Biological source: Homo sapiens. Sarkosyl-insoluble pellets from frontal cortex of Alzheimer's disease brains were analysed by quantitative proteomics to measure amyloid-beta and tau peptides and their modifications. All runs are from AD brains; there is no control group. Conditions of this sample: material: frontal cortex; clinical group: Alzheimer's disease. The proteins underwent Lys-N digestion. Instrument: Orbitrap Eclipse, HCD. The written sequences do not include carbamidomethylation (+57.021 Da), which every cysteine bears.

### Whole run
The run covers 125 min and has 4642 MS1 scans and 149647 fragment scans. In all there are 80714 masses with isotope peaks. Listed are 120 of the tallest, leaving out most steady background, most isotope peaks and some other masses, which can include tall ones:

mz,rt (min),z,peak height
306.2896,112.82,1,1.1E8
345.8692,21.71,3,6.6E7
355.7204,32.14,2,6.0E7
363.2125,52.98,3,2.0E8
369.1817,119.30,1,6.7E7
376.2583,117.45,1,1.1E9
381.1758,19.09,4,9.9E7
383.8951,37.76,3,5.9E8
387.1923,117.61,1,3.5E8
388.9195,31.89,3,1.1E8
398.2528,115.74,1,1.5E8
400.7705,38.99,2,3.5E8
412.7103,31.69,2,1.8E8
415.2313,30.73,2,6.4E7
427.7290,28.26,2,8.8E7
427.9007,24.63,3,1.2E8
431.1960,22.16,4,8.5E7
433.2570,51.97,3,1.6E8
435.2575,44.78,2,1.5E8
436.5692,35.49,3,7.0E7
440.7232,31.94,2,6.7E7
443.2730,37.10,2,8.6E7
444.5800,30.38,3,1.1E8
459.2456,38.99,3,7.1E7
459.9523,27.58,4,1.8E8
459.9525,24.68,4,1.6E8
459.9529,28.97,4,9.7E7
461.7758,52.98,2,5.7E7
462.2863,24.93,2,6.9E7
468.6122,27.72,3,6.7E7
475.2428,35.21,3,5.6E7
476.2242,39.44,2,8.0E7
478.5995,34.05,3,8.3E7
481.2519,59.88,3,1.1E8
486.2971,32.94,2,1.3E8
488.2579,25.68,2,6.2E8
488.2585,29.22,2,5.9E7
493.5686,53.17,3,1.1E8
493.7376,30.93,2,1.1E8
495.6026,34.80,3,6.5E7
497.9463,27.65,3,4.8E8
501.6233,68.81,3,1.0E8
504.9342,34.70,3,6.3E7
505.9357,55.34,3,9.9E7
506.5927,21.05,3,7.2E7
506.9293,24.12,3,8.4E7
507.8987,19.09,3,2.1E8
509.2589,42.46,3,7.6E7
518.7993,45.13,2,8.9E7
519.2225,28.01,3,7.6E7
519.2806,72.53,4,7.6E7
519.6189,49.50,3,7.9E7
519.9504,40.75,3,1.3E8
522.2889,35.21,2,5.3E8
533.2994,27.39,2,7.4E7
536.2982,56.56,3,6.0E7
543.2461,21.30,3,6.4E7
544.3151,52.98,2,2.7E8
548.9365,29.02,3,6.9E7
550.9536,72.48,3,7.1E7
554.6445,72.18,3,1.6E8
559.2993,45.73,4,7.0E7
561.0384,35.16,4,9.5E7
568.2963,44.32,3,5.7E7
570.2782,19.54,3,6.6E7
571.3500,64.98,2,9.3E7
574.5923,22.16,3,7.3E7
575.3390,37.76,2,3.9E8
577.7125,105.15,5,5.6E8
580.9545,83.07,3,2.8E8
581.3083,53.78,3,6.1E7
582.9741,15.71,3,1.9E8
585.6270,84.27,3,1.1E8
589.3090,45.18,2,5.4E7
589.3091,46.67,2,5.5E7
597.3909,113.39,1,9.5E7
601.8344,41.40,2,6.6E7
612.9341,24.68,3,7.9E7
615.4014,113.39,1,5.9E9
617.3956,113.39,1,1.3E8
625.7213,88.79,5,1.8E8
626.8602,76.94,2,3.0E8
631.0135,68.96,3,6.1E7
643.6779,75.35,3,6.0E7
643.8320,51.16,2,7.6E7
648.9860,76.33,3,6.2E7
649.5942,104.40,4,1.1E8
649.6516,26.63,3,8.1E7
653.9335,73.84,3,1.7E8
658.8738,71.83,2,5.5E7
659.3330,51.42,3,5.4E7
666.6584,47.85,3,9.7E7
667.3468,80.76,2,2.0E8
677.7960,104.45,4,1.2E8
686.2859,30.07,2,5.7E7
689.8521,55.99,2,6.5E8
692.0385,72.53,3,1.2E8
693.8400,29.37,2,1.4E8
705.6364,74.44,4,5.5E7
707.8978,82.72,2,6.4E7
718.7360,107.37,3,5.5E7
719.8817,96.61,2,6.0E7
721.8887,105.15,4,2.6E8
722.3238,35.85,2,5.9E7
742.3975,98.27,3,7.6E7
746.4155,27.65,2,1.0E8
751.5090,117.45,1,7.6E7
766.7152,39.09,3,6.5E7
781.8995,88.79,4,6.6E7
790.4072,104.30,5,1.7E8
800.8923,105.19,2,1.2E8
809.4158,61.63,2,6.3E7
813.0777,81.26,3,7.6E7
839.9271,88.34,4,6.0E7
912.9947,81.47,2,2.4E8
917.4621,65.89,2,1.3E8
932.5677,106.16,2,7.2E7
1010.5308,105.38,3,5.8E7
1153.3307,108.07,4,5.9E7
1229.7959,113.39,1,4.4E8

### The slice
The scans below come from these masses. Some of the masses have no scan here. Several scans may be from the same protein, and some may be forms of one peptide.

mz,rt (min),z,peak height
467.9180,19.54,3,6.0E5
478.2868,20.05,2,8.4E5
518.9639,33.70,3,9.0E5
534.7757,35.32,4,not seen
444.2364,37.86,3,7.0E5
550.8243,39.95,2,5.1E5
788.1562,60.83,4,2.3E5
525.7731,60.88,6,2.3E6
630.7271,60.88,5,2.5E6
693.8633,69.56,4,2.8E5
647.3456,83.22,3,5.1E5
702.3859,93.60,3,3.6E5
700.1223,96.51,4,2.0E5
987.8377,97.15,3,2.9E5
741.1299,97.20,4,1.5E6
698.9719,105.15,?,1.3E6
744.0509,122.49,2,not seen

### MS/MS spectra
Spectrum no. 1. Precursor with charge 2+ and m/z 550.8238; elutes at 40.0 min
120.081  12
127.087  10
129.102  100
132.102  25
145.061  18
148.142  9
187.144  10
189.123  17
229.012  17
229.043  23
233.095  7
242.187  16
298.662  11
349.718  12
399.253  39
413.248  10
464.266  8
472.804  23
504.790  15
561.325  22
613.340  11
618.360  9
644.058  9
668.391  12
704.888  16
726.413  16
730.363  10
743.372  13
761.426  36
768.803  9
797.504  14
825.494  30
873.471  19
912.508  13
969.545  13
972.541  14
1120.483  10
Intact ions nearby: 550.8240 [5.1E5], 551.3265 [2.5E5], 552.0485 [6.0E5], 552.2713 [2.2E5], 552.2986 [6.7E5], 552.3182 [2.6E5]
Possible peptides: {"KVNRDIVSGL": "99%"}
Protein: Rho GDP-dissociation inhibitor 2 (ARHGDIB, P52566)
Identified fragments:
120.081  12 unassigned
127.087  10 unassigned
129.102  100 unassigned
132.102  25 y1
145.061  18 unassigned
148.142  9 unassigned
187.144  10 unassigned
189.123  17 y2
229.012  17 unassigned
229.043  23 unassigned
233.095  7 unassigned
242.187  16 unassigned
298.662  11 b5-NH3++
349.718  12 unassigned
399.253  39 unassigned
413.248  10 b7++
464.266  8 unassigned
472.804  23 unassigned
504.790  15 unassigned
561.325  22 unassigned
613.340  11 b5
618.360  9 unassigned
644.058  9 unassigned
668.391  12 unassigned
704.888  16 unassigned
726.413  16 b6
730.363  10 unassigned
743.372  13 unassigned
761.426  36 unassigned
768.803  9 unassigned
797.504  14 unassigned
825.494  30 b7
873.471  19 y8
912.508  13 unassigned
969.545  13 b9
972.541  14 y9
1120.483  10 unassigned

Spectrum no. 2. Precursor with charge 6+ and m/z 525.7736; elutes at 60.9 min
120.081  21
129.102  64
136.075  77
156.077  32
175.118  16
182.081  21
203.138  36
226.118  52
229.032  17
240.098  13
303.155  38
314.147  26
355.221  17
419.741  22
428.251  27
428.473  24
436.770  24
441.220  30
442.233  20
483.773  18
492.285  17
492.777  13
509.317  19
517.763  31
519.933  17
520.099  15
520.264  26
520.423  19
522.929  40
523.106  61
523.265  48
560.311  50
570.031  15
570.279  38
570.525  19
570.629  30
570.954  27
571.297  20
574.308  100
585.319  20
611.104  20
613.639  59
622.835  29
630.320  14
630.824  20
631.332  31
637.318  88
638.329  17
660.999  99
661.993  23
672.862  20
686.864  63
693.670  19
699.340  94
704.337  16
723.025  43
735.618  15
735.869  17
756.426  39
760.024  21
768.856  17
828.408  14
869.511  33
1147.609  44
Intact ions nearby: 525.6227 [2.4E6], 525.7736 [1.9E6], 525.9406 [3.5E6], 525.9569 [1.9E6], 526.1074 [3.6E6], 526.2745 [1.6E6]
Possible peptides: {"KIRSLQEQADAAEERAGTLQRELDHER": "90%"}
Protein: Isoform 5 of Tropomyosin alpha-1 chain (TPM1, P09493-5)
Identified fragments:
120.081  21 unassigned
129.102  64 unassigned
136.075  77 unassigned
156.077  32 unassigned
175.118  16 y1
182.081  21 unassigned
203.138  36 unassigned
226.118  52 unassigned
229.032  17 unassigned
240.098  13 unassigned
303.155  38 unassigned
314.147  26 unassigned
355.221  17 b6-NH3++
419.741  22 b7-NH3++
428.251  27 b7++
428.473  24 unassigned
436.770  24 unassigned
441.220  30 y3
442.233  20 unassigned
483.773  18 b8-NH3++
492.285  17 b8++
492.777  13 unassigned
509.317  19 unassigned
517.763  31 unassigned
519.933  17 unassigned
520.099  15 unassigned
520.264  26 unassigned
520.423  19 unassigned
522.929  40 precursor-NH3^6
523.106  61 unassigned
523.265  48 unassigned
560.311  50 unassigned
570.031  15 unassigned
570.279  38 unassigned
570.525  19 unassigned
570.629  30 y14+++
570.954  27 unassigned
571.297  20 unassigned
574.308  100 unassigned
585.319  20 b10++
611.104  20 unassigned
613.639  59 y15+++
622.835  29 unassigned
630.320  14 unassigned
630.824  20 unassigned
631.332  31 unassigned
637.318  88 y16+++
638.329  17 unassigned
660.999  99 y17+++
661.993  23 unassigned
672.862  20 unassigned
686.864  63 unassigned
693.670  19 unassigned
699.340  94 y18+++
704.337  16 unassigned
723.025  43 y19+++
735.618  15 unassigned
735.869  17 unassigned
756.426  39 unassigned
760.024  21 unassigned
768.856  17 unassigned
828.408  14 unassigned
869.511  33 unassigned
1147.609  44 unassigned

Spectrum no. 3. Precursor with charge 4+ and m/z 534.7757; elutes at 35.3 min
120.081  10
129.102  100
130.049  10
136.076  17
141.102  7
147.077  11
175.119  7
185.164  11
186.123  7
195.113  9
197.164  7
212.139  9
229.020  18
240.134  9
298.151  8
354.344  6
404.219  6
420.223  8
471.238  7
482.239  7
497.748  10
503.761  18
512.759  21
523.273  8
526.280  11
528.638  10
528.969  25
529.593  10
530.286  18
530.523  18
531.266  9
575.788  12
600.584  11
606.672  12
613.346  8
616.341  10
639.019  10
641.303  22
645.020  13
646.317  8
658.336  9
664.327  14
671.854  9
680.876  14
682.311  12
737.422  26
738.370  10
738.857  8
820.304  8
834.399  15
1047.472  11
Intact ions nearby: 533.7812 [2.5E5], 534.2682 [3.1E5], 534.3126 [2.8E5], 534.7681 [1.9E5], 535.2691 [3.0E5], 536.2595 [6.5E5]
Possible peptides: {"KQLVEEKMERDAQFTQR": "90%"}
Protein: Complexin-3 (CPLX3, Q8WVH0)
Identified fragments:
120.081  10 b2-H2O++
129.102  100 unassigned
130.049  10 unassigned
136.076  17 unassigned
141.102  7 unassigned
147.077  11 unassigned
175.119  7 y1
185.164  11 unassigned
186.123  7 unassigned
195.113  9 unassigned
197.164  7 unassigned
212.139  9 unassigned
229.020  18 unassigned
240.134  9 b2-NH3
298.151  8 unassigned
354.344  6 unassigned
404.219  6 y3
420.223  8 unassigned
471.238  7 unassigned
482.239  7 unassigned
497.748  10 unassigned
503.761  18 unassigned
512.759  21 unassigned
523.273  8 unassigned
526.280  11 unassigned
528.638  10 unassigned
528.969  25 unassigned
529.593  10 unassigned
530.286  18 unassigned
530.523  18 precursor-NH3++++
531.266  9 unassigned
575.788  12 y9++
600.584  11 unassigned
606.672  12 unassigned
613.346  8 unassigned
616.341  10 unassigned
639.019  10 unassigned
641.303  22 y10++
645.020  13 unassigned
646.317  8 unassigned
658.336  9 unassigned
664.327  14 unassigned
671.854  9 unassigned
680.876  14 unassigned
682.311  12 unassigned
737.422  26 unassigned
738.370  10 unassigned
738.857  8 unassigned
820.304  8 unassigned
834.399  15 y13++
1047.472  11 unassigned

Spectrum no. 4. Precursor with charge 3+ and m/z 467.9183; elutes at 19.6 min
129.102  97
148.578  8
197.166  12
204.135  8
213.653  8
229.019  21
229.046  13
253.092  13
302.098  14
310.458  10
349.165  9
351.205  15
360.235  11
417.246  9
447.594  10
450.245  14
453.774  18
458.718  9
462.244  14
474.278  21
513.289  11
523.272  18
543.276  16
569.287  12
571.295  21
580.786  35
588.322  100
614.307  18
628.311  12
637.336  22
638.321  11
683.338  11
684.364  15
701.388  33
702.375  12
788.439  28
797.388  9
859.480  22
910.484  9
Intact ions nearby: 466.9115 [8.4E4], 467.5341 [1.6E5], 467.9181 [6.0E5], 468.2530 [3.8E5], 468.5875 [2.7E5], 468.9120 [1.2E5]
Possible peptides: {"KLDGEASINNRKG": "99%"}
Protein: Activator of 90 kDa heat shock protein ATPase homolog 1 (AHSA1, O95433)
Identified fragments:
129.102  97 unassigned
148.578  8 unassigned
197.166  12 unassigned
204.135  8 y2
213.653  8 unassigned
229.019  21 unassigned
229.046  13 unassigned
253.092  13 unassigned
302.098  14 int. DGE
310.458  10 unassigned
349.165  9 unassigned
351.205  15 y6++
360.235  11 y3
417.246  9 unassigned
447.594  10 unassigned
450.245  14 unassigned
453.774  18 unassigned
458.718  9 unassigned
462.244  14 precursor-NH3+++
474.278  21 y4
513.289  11 int. NNRK
523.272  18 y10++
543.276  16 b5
569.287  12 unassigned
571.295  21 y5-NH3
580.786  35 y11++
588.322  100 y5
614.307  18 b6
628.311  12 unassigned
637.336  22 y12++
638.321  11 unassigned
683.338  11 b7-H2O
684.364  15 unassigned
701.388  33 unassigned
702.375  12 unassigned
788.439  28 y7
797.388  9 unassigned
859.480  22 y8
910.484  9 unassigned

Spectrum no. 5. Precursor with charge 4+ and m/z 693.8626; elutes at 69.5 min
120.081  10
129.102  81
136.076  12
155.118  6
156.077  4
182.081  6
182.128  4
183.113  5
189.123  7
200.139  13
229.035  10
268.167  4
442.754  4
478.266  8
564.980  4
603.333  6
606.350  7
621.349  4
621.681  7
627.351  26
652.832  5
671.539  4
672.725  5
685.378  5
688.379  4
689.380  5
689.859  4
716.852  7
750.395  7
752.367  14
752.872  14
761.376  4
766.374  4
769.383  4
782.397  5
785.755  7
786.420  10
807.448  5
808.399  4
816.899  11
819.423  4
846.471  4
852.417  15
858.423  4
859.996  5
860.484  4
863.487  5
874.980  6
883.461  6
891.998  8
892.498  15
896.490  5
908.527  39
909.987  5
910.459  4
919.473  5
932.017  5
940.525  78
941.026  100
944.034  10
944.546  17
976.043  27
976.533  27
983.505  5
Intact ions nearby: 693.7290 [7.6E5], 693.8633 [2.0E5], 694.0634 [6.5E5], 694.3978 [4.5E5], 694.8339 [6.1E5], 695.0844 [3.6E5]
Possible peptides: {"KSLREAQAALAEAQEDLESERVART at M+1": "90%"}
Protein: Myosin-14 (MYH14, Q7Z406)
Identified fragments:
120.081  10 unassigned
129.102  81 unassigned
136.076  12 unassigned
155.118  6 unassigned
156.077  4 unassigned
182.081  6 unassigned
182.128  4 unassigned
183.113  5 unassigned
189.123  7 unassigned
200.139  13 unassigned
229.035  10 unassigned
268.167  4 unassigned
442.754  4 b8++
478.266  8 b9++
564.980  4 unassigned
603.333  6 unassigned
606.350  7 unassigned
621.349  4 unassigned
621.681  7 unassigned
627.351  26 unassigned
652.832  5 y11++
671.539  4 unassigned
672.725  5 unassigned
685.378  5 unassigned
688.379  4 unassigned
689.380  5 unassigned
689.859  4 unassigned
716.852  7 y12++
750.395  7 unassigned
752.367  14 y13++
752.872  14 y13++ 13C
761.376  4 unassigned
766.374  4 unassigned
769.383  4 unassigned
782.397  5 unassigned
785.755  7 unassigned
786.420  10 unassigned
807.448  5 unassigned
808.399  4 unassigned
816.899  11 y14++
819.423  4 unassigned
846.471  4 unassigned
852.417  15 y15++
858.423  4 unassigned
859.996  5 unassigned
860.484  4 unassigned
863.487  5 unassigned
874.980  6 unassigned
883.461  6 unassigned
891.998  8 unassigned
892.498  15 unassigned
896.490  5 unassigned
908.527  39 unassigned
909.987  5 unassigned
910.459  4 unassigned
919.473  5 unassigned
932.017  5 unassigned
940.525  78 unassigned
941.026  100 unassigned
944.034  10 unassigned
944.546  17 unassigned
976.043  27 unassigned
976.533  27 unassigned
983.505  5 unassigned

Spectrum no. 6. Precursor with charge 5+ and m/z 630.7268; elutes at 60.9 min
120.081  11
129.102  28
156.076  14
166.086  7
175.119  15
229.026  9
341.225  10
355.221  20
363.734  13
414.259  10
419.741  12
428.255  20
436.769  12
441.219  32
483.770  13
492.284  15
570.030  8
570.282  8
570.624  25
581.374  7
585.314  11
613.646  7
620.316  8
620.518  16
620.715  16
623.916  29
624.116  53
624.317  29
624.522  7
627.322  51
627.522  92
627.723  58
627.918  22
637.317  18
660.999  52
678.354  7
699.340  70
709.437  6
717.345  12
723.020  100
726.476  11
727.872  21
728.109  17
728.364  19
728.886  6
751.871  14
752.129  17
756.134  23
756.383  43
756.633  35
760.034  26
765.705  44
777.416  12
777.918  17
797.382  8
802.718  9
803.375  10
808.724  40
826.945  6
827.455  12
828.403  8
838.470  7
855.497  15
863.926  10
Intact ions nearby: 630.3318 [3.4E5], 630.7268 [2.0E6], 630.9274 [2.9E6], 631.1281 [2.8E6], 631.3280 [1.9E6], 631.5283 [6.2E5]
The same neutral mass as scan 2, at another charge and at about the same time. The peaks in common include scan 2's y1, y3, y14+++, y15+++, y16+++, y17+++, y18+++ and y19+++.
Possible peptides: {"KIRSLQEQADAAEERAGTLQRELDHER": "90%"}
Protein: Isoform 5 of Tropomyosin alpha-1 chain (TPM1, P09493-5)
Identified fragments:
120.081  11 unassigned
129.102  28 unassigned
156.076  14 unassigned
166.086  7 unassigned
175.119  15 y1
229.026  9 unassigned
341.225  10 unassigned
355.221  20 b6-NH3++
363.734  13 b6++
414.259  10 unassigned
419.741  12 b7-NH3++
428.255  20 b7++
436.769  12 unassigned
441.219  32 y3
483.770  13 b8-NH3++
492.284  15 b8++
570.030  8 unassigned
570.282  8 unassigned
570.624  25 y14+++
581.374  7 b5-NH3
585.314  11 b10++
613.646  7 y15+++
620.316  8 unassigned
620.518  16 unassigned
620.715  16 unassigned
623.916  29 unassigned
624.116  53 unassigned
624.317  29 unassigned
624.522  7 unassigned
627.322  51 precursor-NH3^5
627.522  92 precursor-NH3^5 13C
627.723  58 precursor-NH3^5 13C2
627.918  22 precursor-NH3^5 13C3
637.317  18 y16+++
660.999  52 y17+++
678.354  7 unassigned
699.340  70 y18+++
709.437  6 b6-NH3
717.345  12 unassigned
723.020  100 y19+++
726.476  11 unassigned
727.872  21 unassigned
728.109  17 unassigned
728.364  19 unassigned
728.886  6 unassigned
751.871  14 unassigned
752.129  17 unassigned
756.134  23 unassigned
756.383  43 unassigned
756.633  35 unassigned
760.034  26 unassigned
765.705  44 y20+++
777.416  12 unassigned
777.918  17 unassigned
797.382  8 unassigned
802.718  9 unassigned
803.375  10 unassigned
808.724  40 y21+++
826.945  6 unassigned
827.455  12 unassigned
828.403  8 unassigned
838.470  7 b7-NH3
855.497  15 b7
863.926  10 unassigned

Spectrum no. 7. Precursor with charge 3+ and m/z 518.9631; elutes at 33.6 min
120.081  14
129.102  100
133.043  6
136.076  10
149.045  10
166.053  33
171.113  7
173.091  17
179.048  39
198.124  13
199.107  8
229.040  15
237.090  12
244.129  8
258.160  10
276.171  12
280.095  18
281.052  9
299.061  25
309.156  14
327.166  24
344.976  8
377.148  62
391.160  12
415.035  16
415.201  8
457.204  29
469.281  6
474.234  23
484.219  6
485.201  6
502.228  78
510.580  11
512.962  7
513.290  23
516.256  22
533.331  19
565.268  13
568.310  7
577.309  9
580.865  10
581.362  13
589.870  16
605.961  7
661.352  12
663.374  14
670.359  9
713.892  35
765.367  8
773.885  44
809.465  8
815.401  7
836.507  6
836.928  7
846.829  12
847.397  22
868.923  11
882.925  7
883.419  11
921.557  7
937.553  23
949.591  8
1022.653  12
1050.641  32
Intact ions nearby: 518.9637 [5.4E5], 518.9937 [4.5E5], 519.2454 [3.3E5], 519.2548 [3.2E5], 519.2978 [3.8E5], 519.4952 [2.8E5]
Possible peptides: {"KTQARPVGVKIPTC": "99%"}
Protein: Activator of 90 kDa heat shock protein ATPase homolog 1 (AHSA1, O95433)
Identified fragments:
120.081  14 unassigned
129.102  100 unassigned
133.043  6 imm C(cam)
136.076  10 unassigned
149.045  10 unassigned
166.053  33 unassigned
171.113  7 unassigned
173.091  17 unassigned
179.048  39 y1
198.124  13 unassigned
199.107  8 unassigned
229.040  15 unassigned
237.090  12 unassigned
244.129  8 unassigned
258.160  10 unassigned
276.171  12 unassigned
280.095  18 y2
281.052  9 unassigned
299.061  25 unassigned
309.156  14 unassigned
327.166  24 unassigned
344.976  8 unassigned
377.148  62 y3
391.160  12 unassigned
415.035  16 unassigned
415.201  8 unassigned
457.204  29 unassigned
469.281  6 b9++
474.234  23 unassigned
484.219  6 unassigned
485.201  6 unassigned
502.228  78 unassigned
510.580  11 unassigned
512.962  7 precursor-H2O+++
513.290  23 precursor-NH3+++
516.256  22 unassigned
533.331  19 b10++
565.268  13 unassigned
568.310  7 unassigned
577.309  9 unassigned
580.865  10 b11-H2O++
581.362  13 b11-NH3++
589.870  16 b11++
605.961  7 unassigned
661.352  12 unassigned
663.374  14 y12++
670.359  9 unassigned
713.892  35 y13++
765.367  8 unassigned
773.885  44 unassigned
809.465  8 unassigned
815.401  7 unassigned
836.507  6 unassigned
836.928  7 unassigned
846.829  12 unassigned
847.397  22 unassigned
868.923  11 unassigned
882.925  7 unassigned
883.419  11 unassigned
921.557  7 unassigned
937.553  23 b9
949.591  8 unassigned
1022.653  12 unassigned
1050.641  32 unassigned

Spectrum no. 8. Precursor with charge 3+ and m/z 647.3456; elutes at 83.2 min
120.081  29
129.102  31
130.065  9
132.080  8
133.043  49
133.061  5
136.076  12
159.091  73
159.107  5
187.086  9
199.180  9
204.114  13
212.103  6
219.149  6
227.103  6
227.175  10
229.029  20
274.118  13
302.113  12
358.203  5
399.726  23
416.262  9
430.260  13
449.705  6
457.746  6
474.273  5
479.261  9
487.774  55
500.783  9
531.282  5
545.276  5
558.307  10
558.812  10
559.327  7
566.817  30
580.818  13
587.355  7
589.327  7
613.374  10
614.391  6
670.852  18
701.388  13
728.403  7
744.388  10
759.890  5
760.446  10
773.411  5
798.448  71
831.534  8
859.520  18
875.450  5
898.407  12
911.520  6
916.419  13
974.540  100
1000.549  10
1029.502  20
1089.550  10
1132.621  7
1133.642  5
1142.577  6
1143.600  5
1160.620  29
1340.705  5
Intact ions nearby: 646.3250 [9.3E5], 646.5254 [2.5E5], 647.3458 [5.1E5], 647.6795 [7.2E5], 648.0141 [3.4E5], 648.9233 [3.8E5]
Possible peptides: {"KEWQEQSIIPNLARID": "90%"}
Protein: Protein NipSnap homolog 3B (NIPSNAP3B, Q9BS92)
Identified fragments:
120.081  29 unassigned
129.102  31 unassigned
130.065  9 unassigned
132.080  8 unassigned
133.043  49 unassigned
133.061  5 unassigned
136.076  12 unassigned
159.091  73 imm W
159.107  5 unassigned
187.086  9 unassigned
199.180  9 unassigned
204.114  13 unassigned
212.103  6 unassigned
219.149  6 unassigned
227.103  6 unassigned
227.175  10 unassigned
229.029  20 unassigned
274.118  13 unassigned
302.113  12 unassigned
358.203  5 unassigned
399.726  23 y7++
416.262  9 unassigned
430.260  13 unassigned
449.705  6 b7-H2O++
457.746  6 unassigned
474.273  5 y4
479.261  9 unassigned
487.774  55 unassigned
500.783  9 unassigned
531.282  5 unassigned
545.276  5 unassigned
558.307  10 unassigned
558.812  10 unassigned
559.327  7 unassigned
566.817  30 unassigned
580.818  13 unassigned
587.355  7 y5
589.327  7 unassigned
613.374  10 unassigned
614.391  6 unassigned
670.852  18 unassigned
701.388  13 y6
728.403  7 unassigned
744.388  10 unassigned
759.890  5 unassigned
760.446  10 unassigned
773.411  5 unassigned
798.448  71 y7
831.534  8 unassigned
859.520  18 unassigned
875.450  5 unassigned
898.407  12 b7-H2O
911.520  6 y8
916.419  13 b7
974.540  100 unassigned
1000.549  10 unassigned
1029.502  20 b8
1089.550  10 unassigned
1132.621  7 unassigned
1133.642  5 unassigned
1142.577  6 b9
1143.600  5 unassigned
1160.620  29 unassigned
1340.705  5 unassigned

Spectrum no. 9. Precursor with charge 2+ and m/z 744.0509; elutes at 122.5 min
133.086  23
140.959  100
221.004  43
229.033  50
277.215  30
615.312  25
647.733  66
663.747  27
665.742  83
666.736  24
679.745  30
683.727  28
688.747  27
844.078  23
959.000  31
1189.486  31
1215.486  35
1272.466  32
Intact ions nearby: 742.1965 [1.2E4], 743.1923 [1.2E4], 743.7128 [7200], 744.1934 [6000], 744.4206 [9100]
Possible peptides: no peptide assigned

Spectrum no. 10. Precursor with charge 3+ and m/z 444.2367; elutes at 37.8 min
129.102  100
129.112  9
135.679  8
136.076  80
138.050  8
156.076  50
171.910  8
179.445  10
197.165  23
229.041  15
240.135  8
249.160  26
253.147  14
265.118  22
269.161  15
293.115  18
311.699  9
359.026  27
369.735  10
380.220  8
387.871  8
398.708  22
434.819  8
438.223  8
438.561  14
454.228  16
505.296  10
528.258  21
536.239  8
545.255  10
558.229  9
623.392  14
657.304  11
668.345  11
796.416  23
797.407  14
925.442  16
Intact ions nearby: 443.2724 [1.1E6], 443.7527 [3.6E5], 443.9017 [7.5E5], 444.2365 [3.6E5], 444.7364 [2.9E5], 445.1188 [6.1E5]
Possible peptides: {"KIYEGAYHVLH at M+1": "99%"}
Protein: Monoglyceride lipase (MGLL, Q99685)
Identified fragments:
129.102  100 unassigned
129.112  9 unassigned
135.679  8 unassigned
136.076  80 imm Y
138.050  8 unassigned
156.076  50 y1
171.910  8 unassigned
179.445  10 unassigned
197.165  23 unassigned
229.041  15 unassigned
240.135  8 unassigned
249.160  26 unassigned
253.147  14 y4++
265.118  22 unassigned
269.161  15 y2
293.115  18 unassigned
311.699  9 unassigned
359.026  27 unassigned
369.735  10 unassigned
380.220  8 unassigned
387.871  8 unassigned
398.708  22 y7++
434.819  8 unassigned
438.223  8 precursor-NH3+++
438.561  14 precursor-NH3+++ 13C
454.228  16 y8-H2O++
505.296  10 y4
528.258  21 unassigned
536.239  8 unassigned
545.255  10 unassigned
558.229  9 unassigned
623.392  14 unassigned
657.304  11 unassigned
668.345  11 y5
796.416  23 y7
797.407  14 unassigned
925.442  16 y8

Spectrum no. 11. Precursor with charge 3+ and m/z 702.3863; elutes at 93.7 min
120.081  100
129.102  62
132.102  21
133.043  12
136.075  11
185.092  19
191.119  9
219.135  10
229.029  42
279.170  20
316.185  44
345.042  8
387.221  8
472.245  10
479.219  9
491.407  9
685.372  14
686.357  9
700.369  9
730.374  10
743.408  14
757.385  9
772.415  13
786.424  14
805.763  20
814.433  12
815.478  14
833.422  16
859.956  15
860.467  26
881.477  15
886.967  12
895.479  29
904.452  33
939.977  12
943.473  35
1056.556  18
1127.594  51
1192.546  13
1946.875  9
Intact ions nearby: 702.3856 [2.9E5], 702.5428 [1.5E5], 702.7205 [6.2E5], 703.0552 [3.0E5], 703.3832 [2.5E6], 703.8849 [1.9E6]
Possible peptides: {"KFAQLNLAAEDTRLFAPSI": "90%"}
Protein: Contactin-2 (CNTN2, Q02246)
Identified fragments:
120.081  100 imm F
129.102  62 unassigned
132.102  21 y1
133.043  12 unassigned
136.075  11 unassigned
185.092  19 unassigned
191.119  9 unassigned
219.135  10 y2
229.029  42 unassigned
279.170  20 unassigned
316.185  44 y3
345.042  8 unassigned
387.221  8 y4
472.245  10 unassigned
479.219  9 unassigned
491.407  9 unassigned
685.372  14 b6-NH3
686.357  9 unassigned
700.369  9 unassigned
730.374  10 unassigned
743.408  14 unassigned
757.385  9 unassigned
772.415  13 unassigned
786.424  14 b14++
805.763  20 unassigned
814.433  12 unassigned
815.478  14 b7
833.422  16 unassigned
859.956  15 b15++
860.467  26 unassigned
881.477  15 unassigned
886.967  12 b16-NH3++
895.479  29 b16++
904.452  33 unassigned
939.977  12 unassigned
943.473  35 unassigned
1056.556  18 unassigned
1127.594  51 unassigned
1192.546  13 unassigned
1946.875  9 unassigned

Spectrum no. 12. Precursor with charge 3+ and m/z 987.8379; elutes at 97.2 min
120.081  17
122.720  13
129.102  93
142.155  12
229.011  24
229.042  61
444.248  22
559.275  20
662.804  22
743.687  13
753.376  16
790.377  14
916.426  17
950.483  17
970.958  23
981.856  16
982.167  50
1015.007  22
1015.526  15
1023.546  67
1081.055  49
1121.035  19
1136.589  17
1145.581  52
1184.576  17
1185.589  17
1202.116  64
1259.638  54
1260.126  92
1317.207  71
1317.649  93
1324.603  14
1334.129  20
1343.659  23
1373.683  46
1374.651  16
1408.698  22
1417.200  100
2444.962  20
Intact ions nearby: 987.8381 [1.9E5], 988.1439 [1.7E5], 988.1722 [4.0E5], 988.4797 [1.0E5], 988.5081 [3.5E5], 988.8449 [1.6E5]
Possible peptides: {"KSIDDLEDQLYQQLEQNRRLTNEL": "90%"}
Protein: Isoform 5 of Tropomyosin alpha-1 chain (TPM1, P09493-5)
Identified fragments:
120.081  17 unassigned
122.720  13 unassigned
129.102  93 unassigned
142.155  12 unassigned
229.011  24 unassigned
229.042  61 unassigned
444.248  22 b4
559.275  20 b5
662.804  22 unassigned
743.687  13 unassigned
753.376  16 unassigned
790.377  14 unassigned
916.426  17 b8
950.483  17 unassigned
970.958  23 unassigned
981.856  16 unassigned
982.167  50 precursor-NH3+++
1015.007  22 unassigned
1015.526  15 unassigned
1023.546  67 y16++
1081.055  49 y17++
1121.035  19 unassigned
1136.589  17 y18-H2O++
1145.581  52 y18++
1184.576  17 unassigned
1185.589  17 unassigned
1202.116  64 y19++
1259.638  54 y20++
1260.126  92 unassigned
1317.207  71 unassigned
1317.649  93 unassigned
1324.603  14 unassigned
1334.129  20 unassigned
1343.659  23 unassigned
1373.683  46 y22++
1374.651  16 unassigned
1408.698  22 y23-NH3++
1417.200  100 y23++
2444.962  20 unassigned

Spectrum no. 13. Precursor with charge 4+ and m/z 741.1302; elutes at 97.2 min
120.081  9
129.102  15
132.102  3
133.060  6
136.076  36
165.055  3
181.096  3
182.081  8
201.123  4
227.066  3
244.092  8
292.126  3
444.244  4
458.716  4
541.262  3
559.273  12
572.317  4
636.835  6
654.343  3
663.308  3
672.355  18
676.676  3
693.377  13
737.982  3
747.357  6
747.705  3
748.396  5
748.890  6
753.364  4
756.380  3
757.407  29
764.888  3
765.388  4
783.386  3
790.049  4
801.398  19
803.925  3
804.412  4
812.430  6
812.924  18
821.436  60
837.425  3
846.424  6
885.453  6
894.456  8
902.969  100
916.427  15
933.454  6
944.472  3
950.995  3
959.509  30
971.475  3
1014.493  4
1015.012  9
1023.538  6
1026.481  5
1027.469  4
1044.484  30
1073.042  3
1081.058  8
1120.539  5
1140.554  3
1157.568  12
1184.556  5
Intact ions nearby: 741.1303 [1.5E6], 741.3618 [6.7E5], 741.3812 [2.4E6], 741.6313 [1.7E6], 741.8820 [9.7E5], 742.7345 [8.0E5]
Same neutral mass as scan 12, in a different charge state and at about the same time. Shared peaks include scan 12's b4, b5, b8, y16++ and y17++.
Possible peptides: {"KSIDDLEDQLYQQLEQNRRLTNEL": "99%"}
Protein: Isoform 5 of Tropomyosin alpha-1 chain (TPM1, P09493-5)
Identified fragments:
120.081  9 unassigned
129.102  15 unassigned
132.102  3 y1
133.060  6 unassigned
136.076  36 imm Y
165.055  3 unassigned
181.096  3 unassigned
182.081  8 unassigned
201.123  4 int. SI
227.066  3 unassigned
244.092  8 int. DQ
292.126  3 int. YQ
444.244  4 b4
458.716  4 b8++
541.262  3 b5-H2O
559.273  12 b5
572.317  4 y9++
636.835  6 y10++
654.343  3 b6-H2O
663.308  3 unassigned
672.355  18 b6
676.676  3 unassigned
693.377  13 y11++
737.982  3 unassigned
747.357  6 unassigned
747.705  3 unassigned
748.396  5 y12-H2O++
748.890  6 y12-NH3++
753.364  4 unassigned
756.380  3 unassigned
757.407  29 y12++
764.888  3 unassigned
765.388  4 unassigned
783.386  3 b7-H2O
790.049  4 unassigned
801.398  19 b7
803.925  3 unassigned
804.412  4 unassigned
812.430  6 y13-H2O++
812.924  18 y13-NH3++
821.436  60 y13++
837.425  3 unassigned
846.424  6 unassigned
885.453  6 unassigned
894.456  8 y14-NH3++
902.969  100 y14++
916.427  15 b8
933.454  6 unassigned
944.472  3 unassigned
950.995  3 y15-NH3++
959.509  30 y15++
971.475  3 unassigned
1014.493  4 unassigned
1015.012  9 unassigned
1023.538  6 y16++
1026.481  5 b9-H2O
1027.469  4 unassigned
1044.484  30 b9
1073.042  3 unassigned
1081.058  8 y17++
1120.539  5 unassigned
1140.554  3 unassigned
1157.568  12 b10
1184.556  5 unassigned

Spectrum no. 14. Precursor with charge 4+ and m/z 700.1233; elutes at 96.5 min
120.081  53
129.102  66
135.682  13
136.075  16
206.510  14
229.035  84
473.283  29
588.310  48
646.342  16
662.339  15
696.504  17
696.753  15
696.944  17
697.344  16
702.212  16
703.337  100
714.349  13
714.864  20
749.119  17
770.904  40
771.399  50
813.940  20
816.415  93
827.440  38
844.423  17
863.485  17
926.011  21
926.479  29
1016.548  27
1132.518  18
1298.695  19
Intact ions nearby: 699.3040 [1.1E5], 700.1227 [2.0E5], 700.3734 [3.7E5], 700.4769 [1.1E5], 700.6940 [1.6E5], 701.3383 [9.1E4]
Possible peptides: {"KLNQEGSDNEKIALLQSLLDDANLR": "90%"}
Protein: Protein Hook homolog 3 (HOOK3, Q86VS8)
Identified fragments:
120.081  53 unassigned
129.102  66 unassigned
135.682  13 unassigned
136.075  16 unassigned
206.510  14 unassigned
229.035  84 unassigned
473.283  29 y4
588.310  48 y5
646.342  16 unassigned
662.339  15 unassigned
696.504  17 unassigned
696.753  15 unassigned
696.944  17 unassigned
697.344  16 unassigned
702.212  16 unassigned
703.337  100 y6
714.349  13 b13++
714.864  20 unassigned
749.119  17 unassigned
770.904  40 b14++
771.399  50 b14++ 13C
813.940  20 unassigned
816.415  93 y7
827.440  38 b15++
844.423  17 unassigned
863.485  17 unassigned
926.011  21 unassigned
926.479  29 b17-NH3++
1016.548  27 y9
1132.518  18 unassigned
1298.695  19 unassigned

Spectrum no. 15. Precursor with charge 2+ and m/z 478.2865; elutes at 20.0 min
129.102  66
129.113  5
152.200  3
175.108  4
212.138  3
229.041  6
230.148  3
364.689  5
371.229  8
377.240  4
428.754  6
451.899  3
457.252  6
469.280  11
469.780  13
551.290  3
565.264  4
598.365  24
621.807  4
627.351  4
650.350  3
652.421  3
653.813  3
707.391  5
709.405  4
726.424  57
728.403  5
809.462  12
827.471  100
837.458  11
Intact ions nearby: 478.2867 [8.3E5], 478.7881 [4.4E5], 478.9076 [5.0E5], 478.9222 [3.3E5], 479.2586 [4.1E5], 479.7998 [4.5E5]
Possible peptides: {"KTQARPVGV": "99%"}
Protein: Activator of 90 kDa heat shock protein ATPase homolog 1 (AHSA1, O95433)
Identified fragments:
129.102  66 unassigned
129.113  5 imm R
152.200  3 unassigned
175.108  4 y2
212.138  3 b2-H2O
229.041  6 unassigned
230.148  3 b2
364.689  5 unassigned
371.229  8 y4
377.240  4 unassigned
428.754  6 unassigned
451.899  3 unassigned
457.252  6 int. TQAR
469.280  11 precursor-H2O++
469.780  13 unassigned
551.290  3 unassigned
565.264  4 unassigned
598.365  24 y6
621.807  4 unassigned
627.351  4 unassigned
650.350  3 unassigned
652.421  3 unassigned
653.813  3 unassigned
707.391  5 unassigned
709.405  4 unassigned
726.424  57 y7
728.403  5 unassigned
809.462  12 y8-H2O
827.471  100 y8
837.458  11 unassigned

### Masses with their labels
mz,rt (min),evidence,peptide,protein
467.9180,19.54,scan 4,KLDGEASINNRKG,AHSA1
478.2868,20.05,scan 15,KTQARPVGV,AHSA1
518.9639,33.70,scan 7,KTQARPVGVKIPTC,AHSA1
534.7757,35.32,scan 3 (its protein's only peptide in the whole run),KQLVEEKMERDAQFTQR,CPLX3 (rests on one peptide)
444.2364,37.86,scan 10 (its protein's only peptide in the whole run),KIYEGAYHVLH at M+1,MGLL (rests on one peptide)
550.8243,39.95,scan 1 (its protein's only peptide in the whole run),KVNRDIVSGL,ARHGDIB (rests on one peptide)
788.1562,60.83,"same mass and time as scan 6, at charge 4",KIRSLQEQADAAEERAGTLQRELDHER,TPM1
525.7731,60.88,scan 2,KIRSLQEQADAAEERAGTLQRELDHER,TPM1
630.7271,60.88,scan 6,KIRSLQEQADAAEERAGTLQRELDHER,TPM1
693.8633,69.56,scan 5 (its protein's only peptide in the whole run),KSLREAQAALAEAQEDLESERVART at M+1,MYH14 (rests on one peptide)
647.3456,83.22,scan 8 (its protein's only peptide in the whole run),KEWQEQSIIPNLARID,NIPSNAP3B (rests on one peptide)
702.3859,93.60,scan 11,KFAQLNLAAEDTRLFAPSI,CNTN2
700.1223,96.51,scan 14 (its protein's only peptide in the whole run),KLNQEGSDNEKIALLQSLLDDANLR,HOOK3 (rests on one peptide)
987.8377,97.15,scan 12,KSIDDLEDQLYQQLEQNRRLTNEL,TPM1
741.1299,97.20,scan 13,KSIDDLEDQLYQQLEQNRRLTNEL,TPM1
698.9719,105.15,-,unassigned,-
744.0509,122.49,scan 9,unassigned,-

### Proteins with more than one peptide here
- Scans 2, 6, 12 and 13: 2 peptides of Isoform 5 of Tropomyosin alpha-1 chain (TPM1, P09493-5). These scans cover residues 13-39 and 215-238 of its 245 residues.
- Scans 4, 7 and 15: 3 peptides of Activator of 90 kDa heat shock protein ATPase homolog 1 (AHSA1, O95433). These scans cover residues 63-75 and 194-207 of its 338 residues.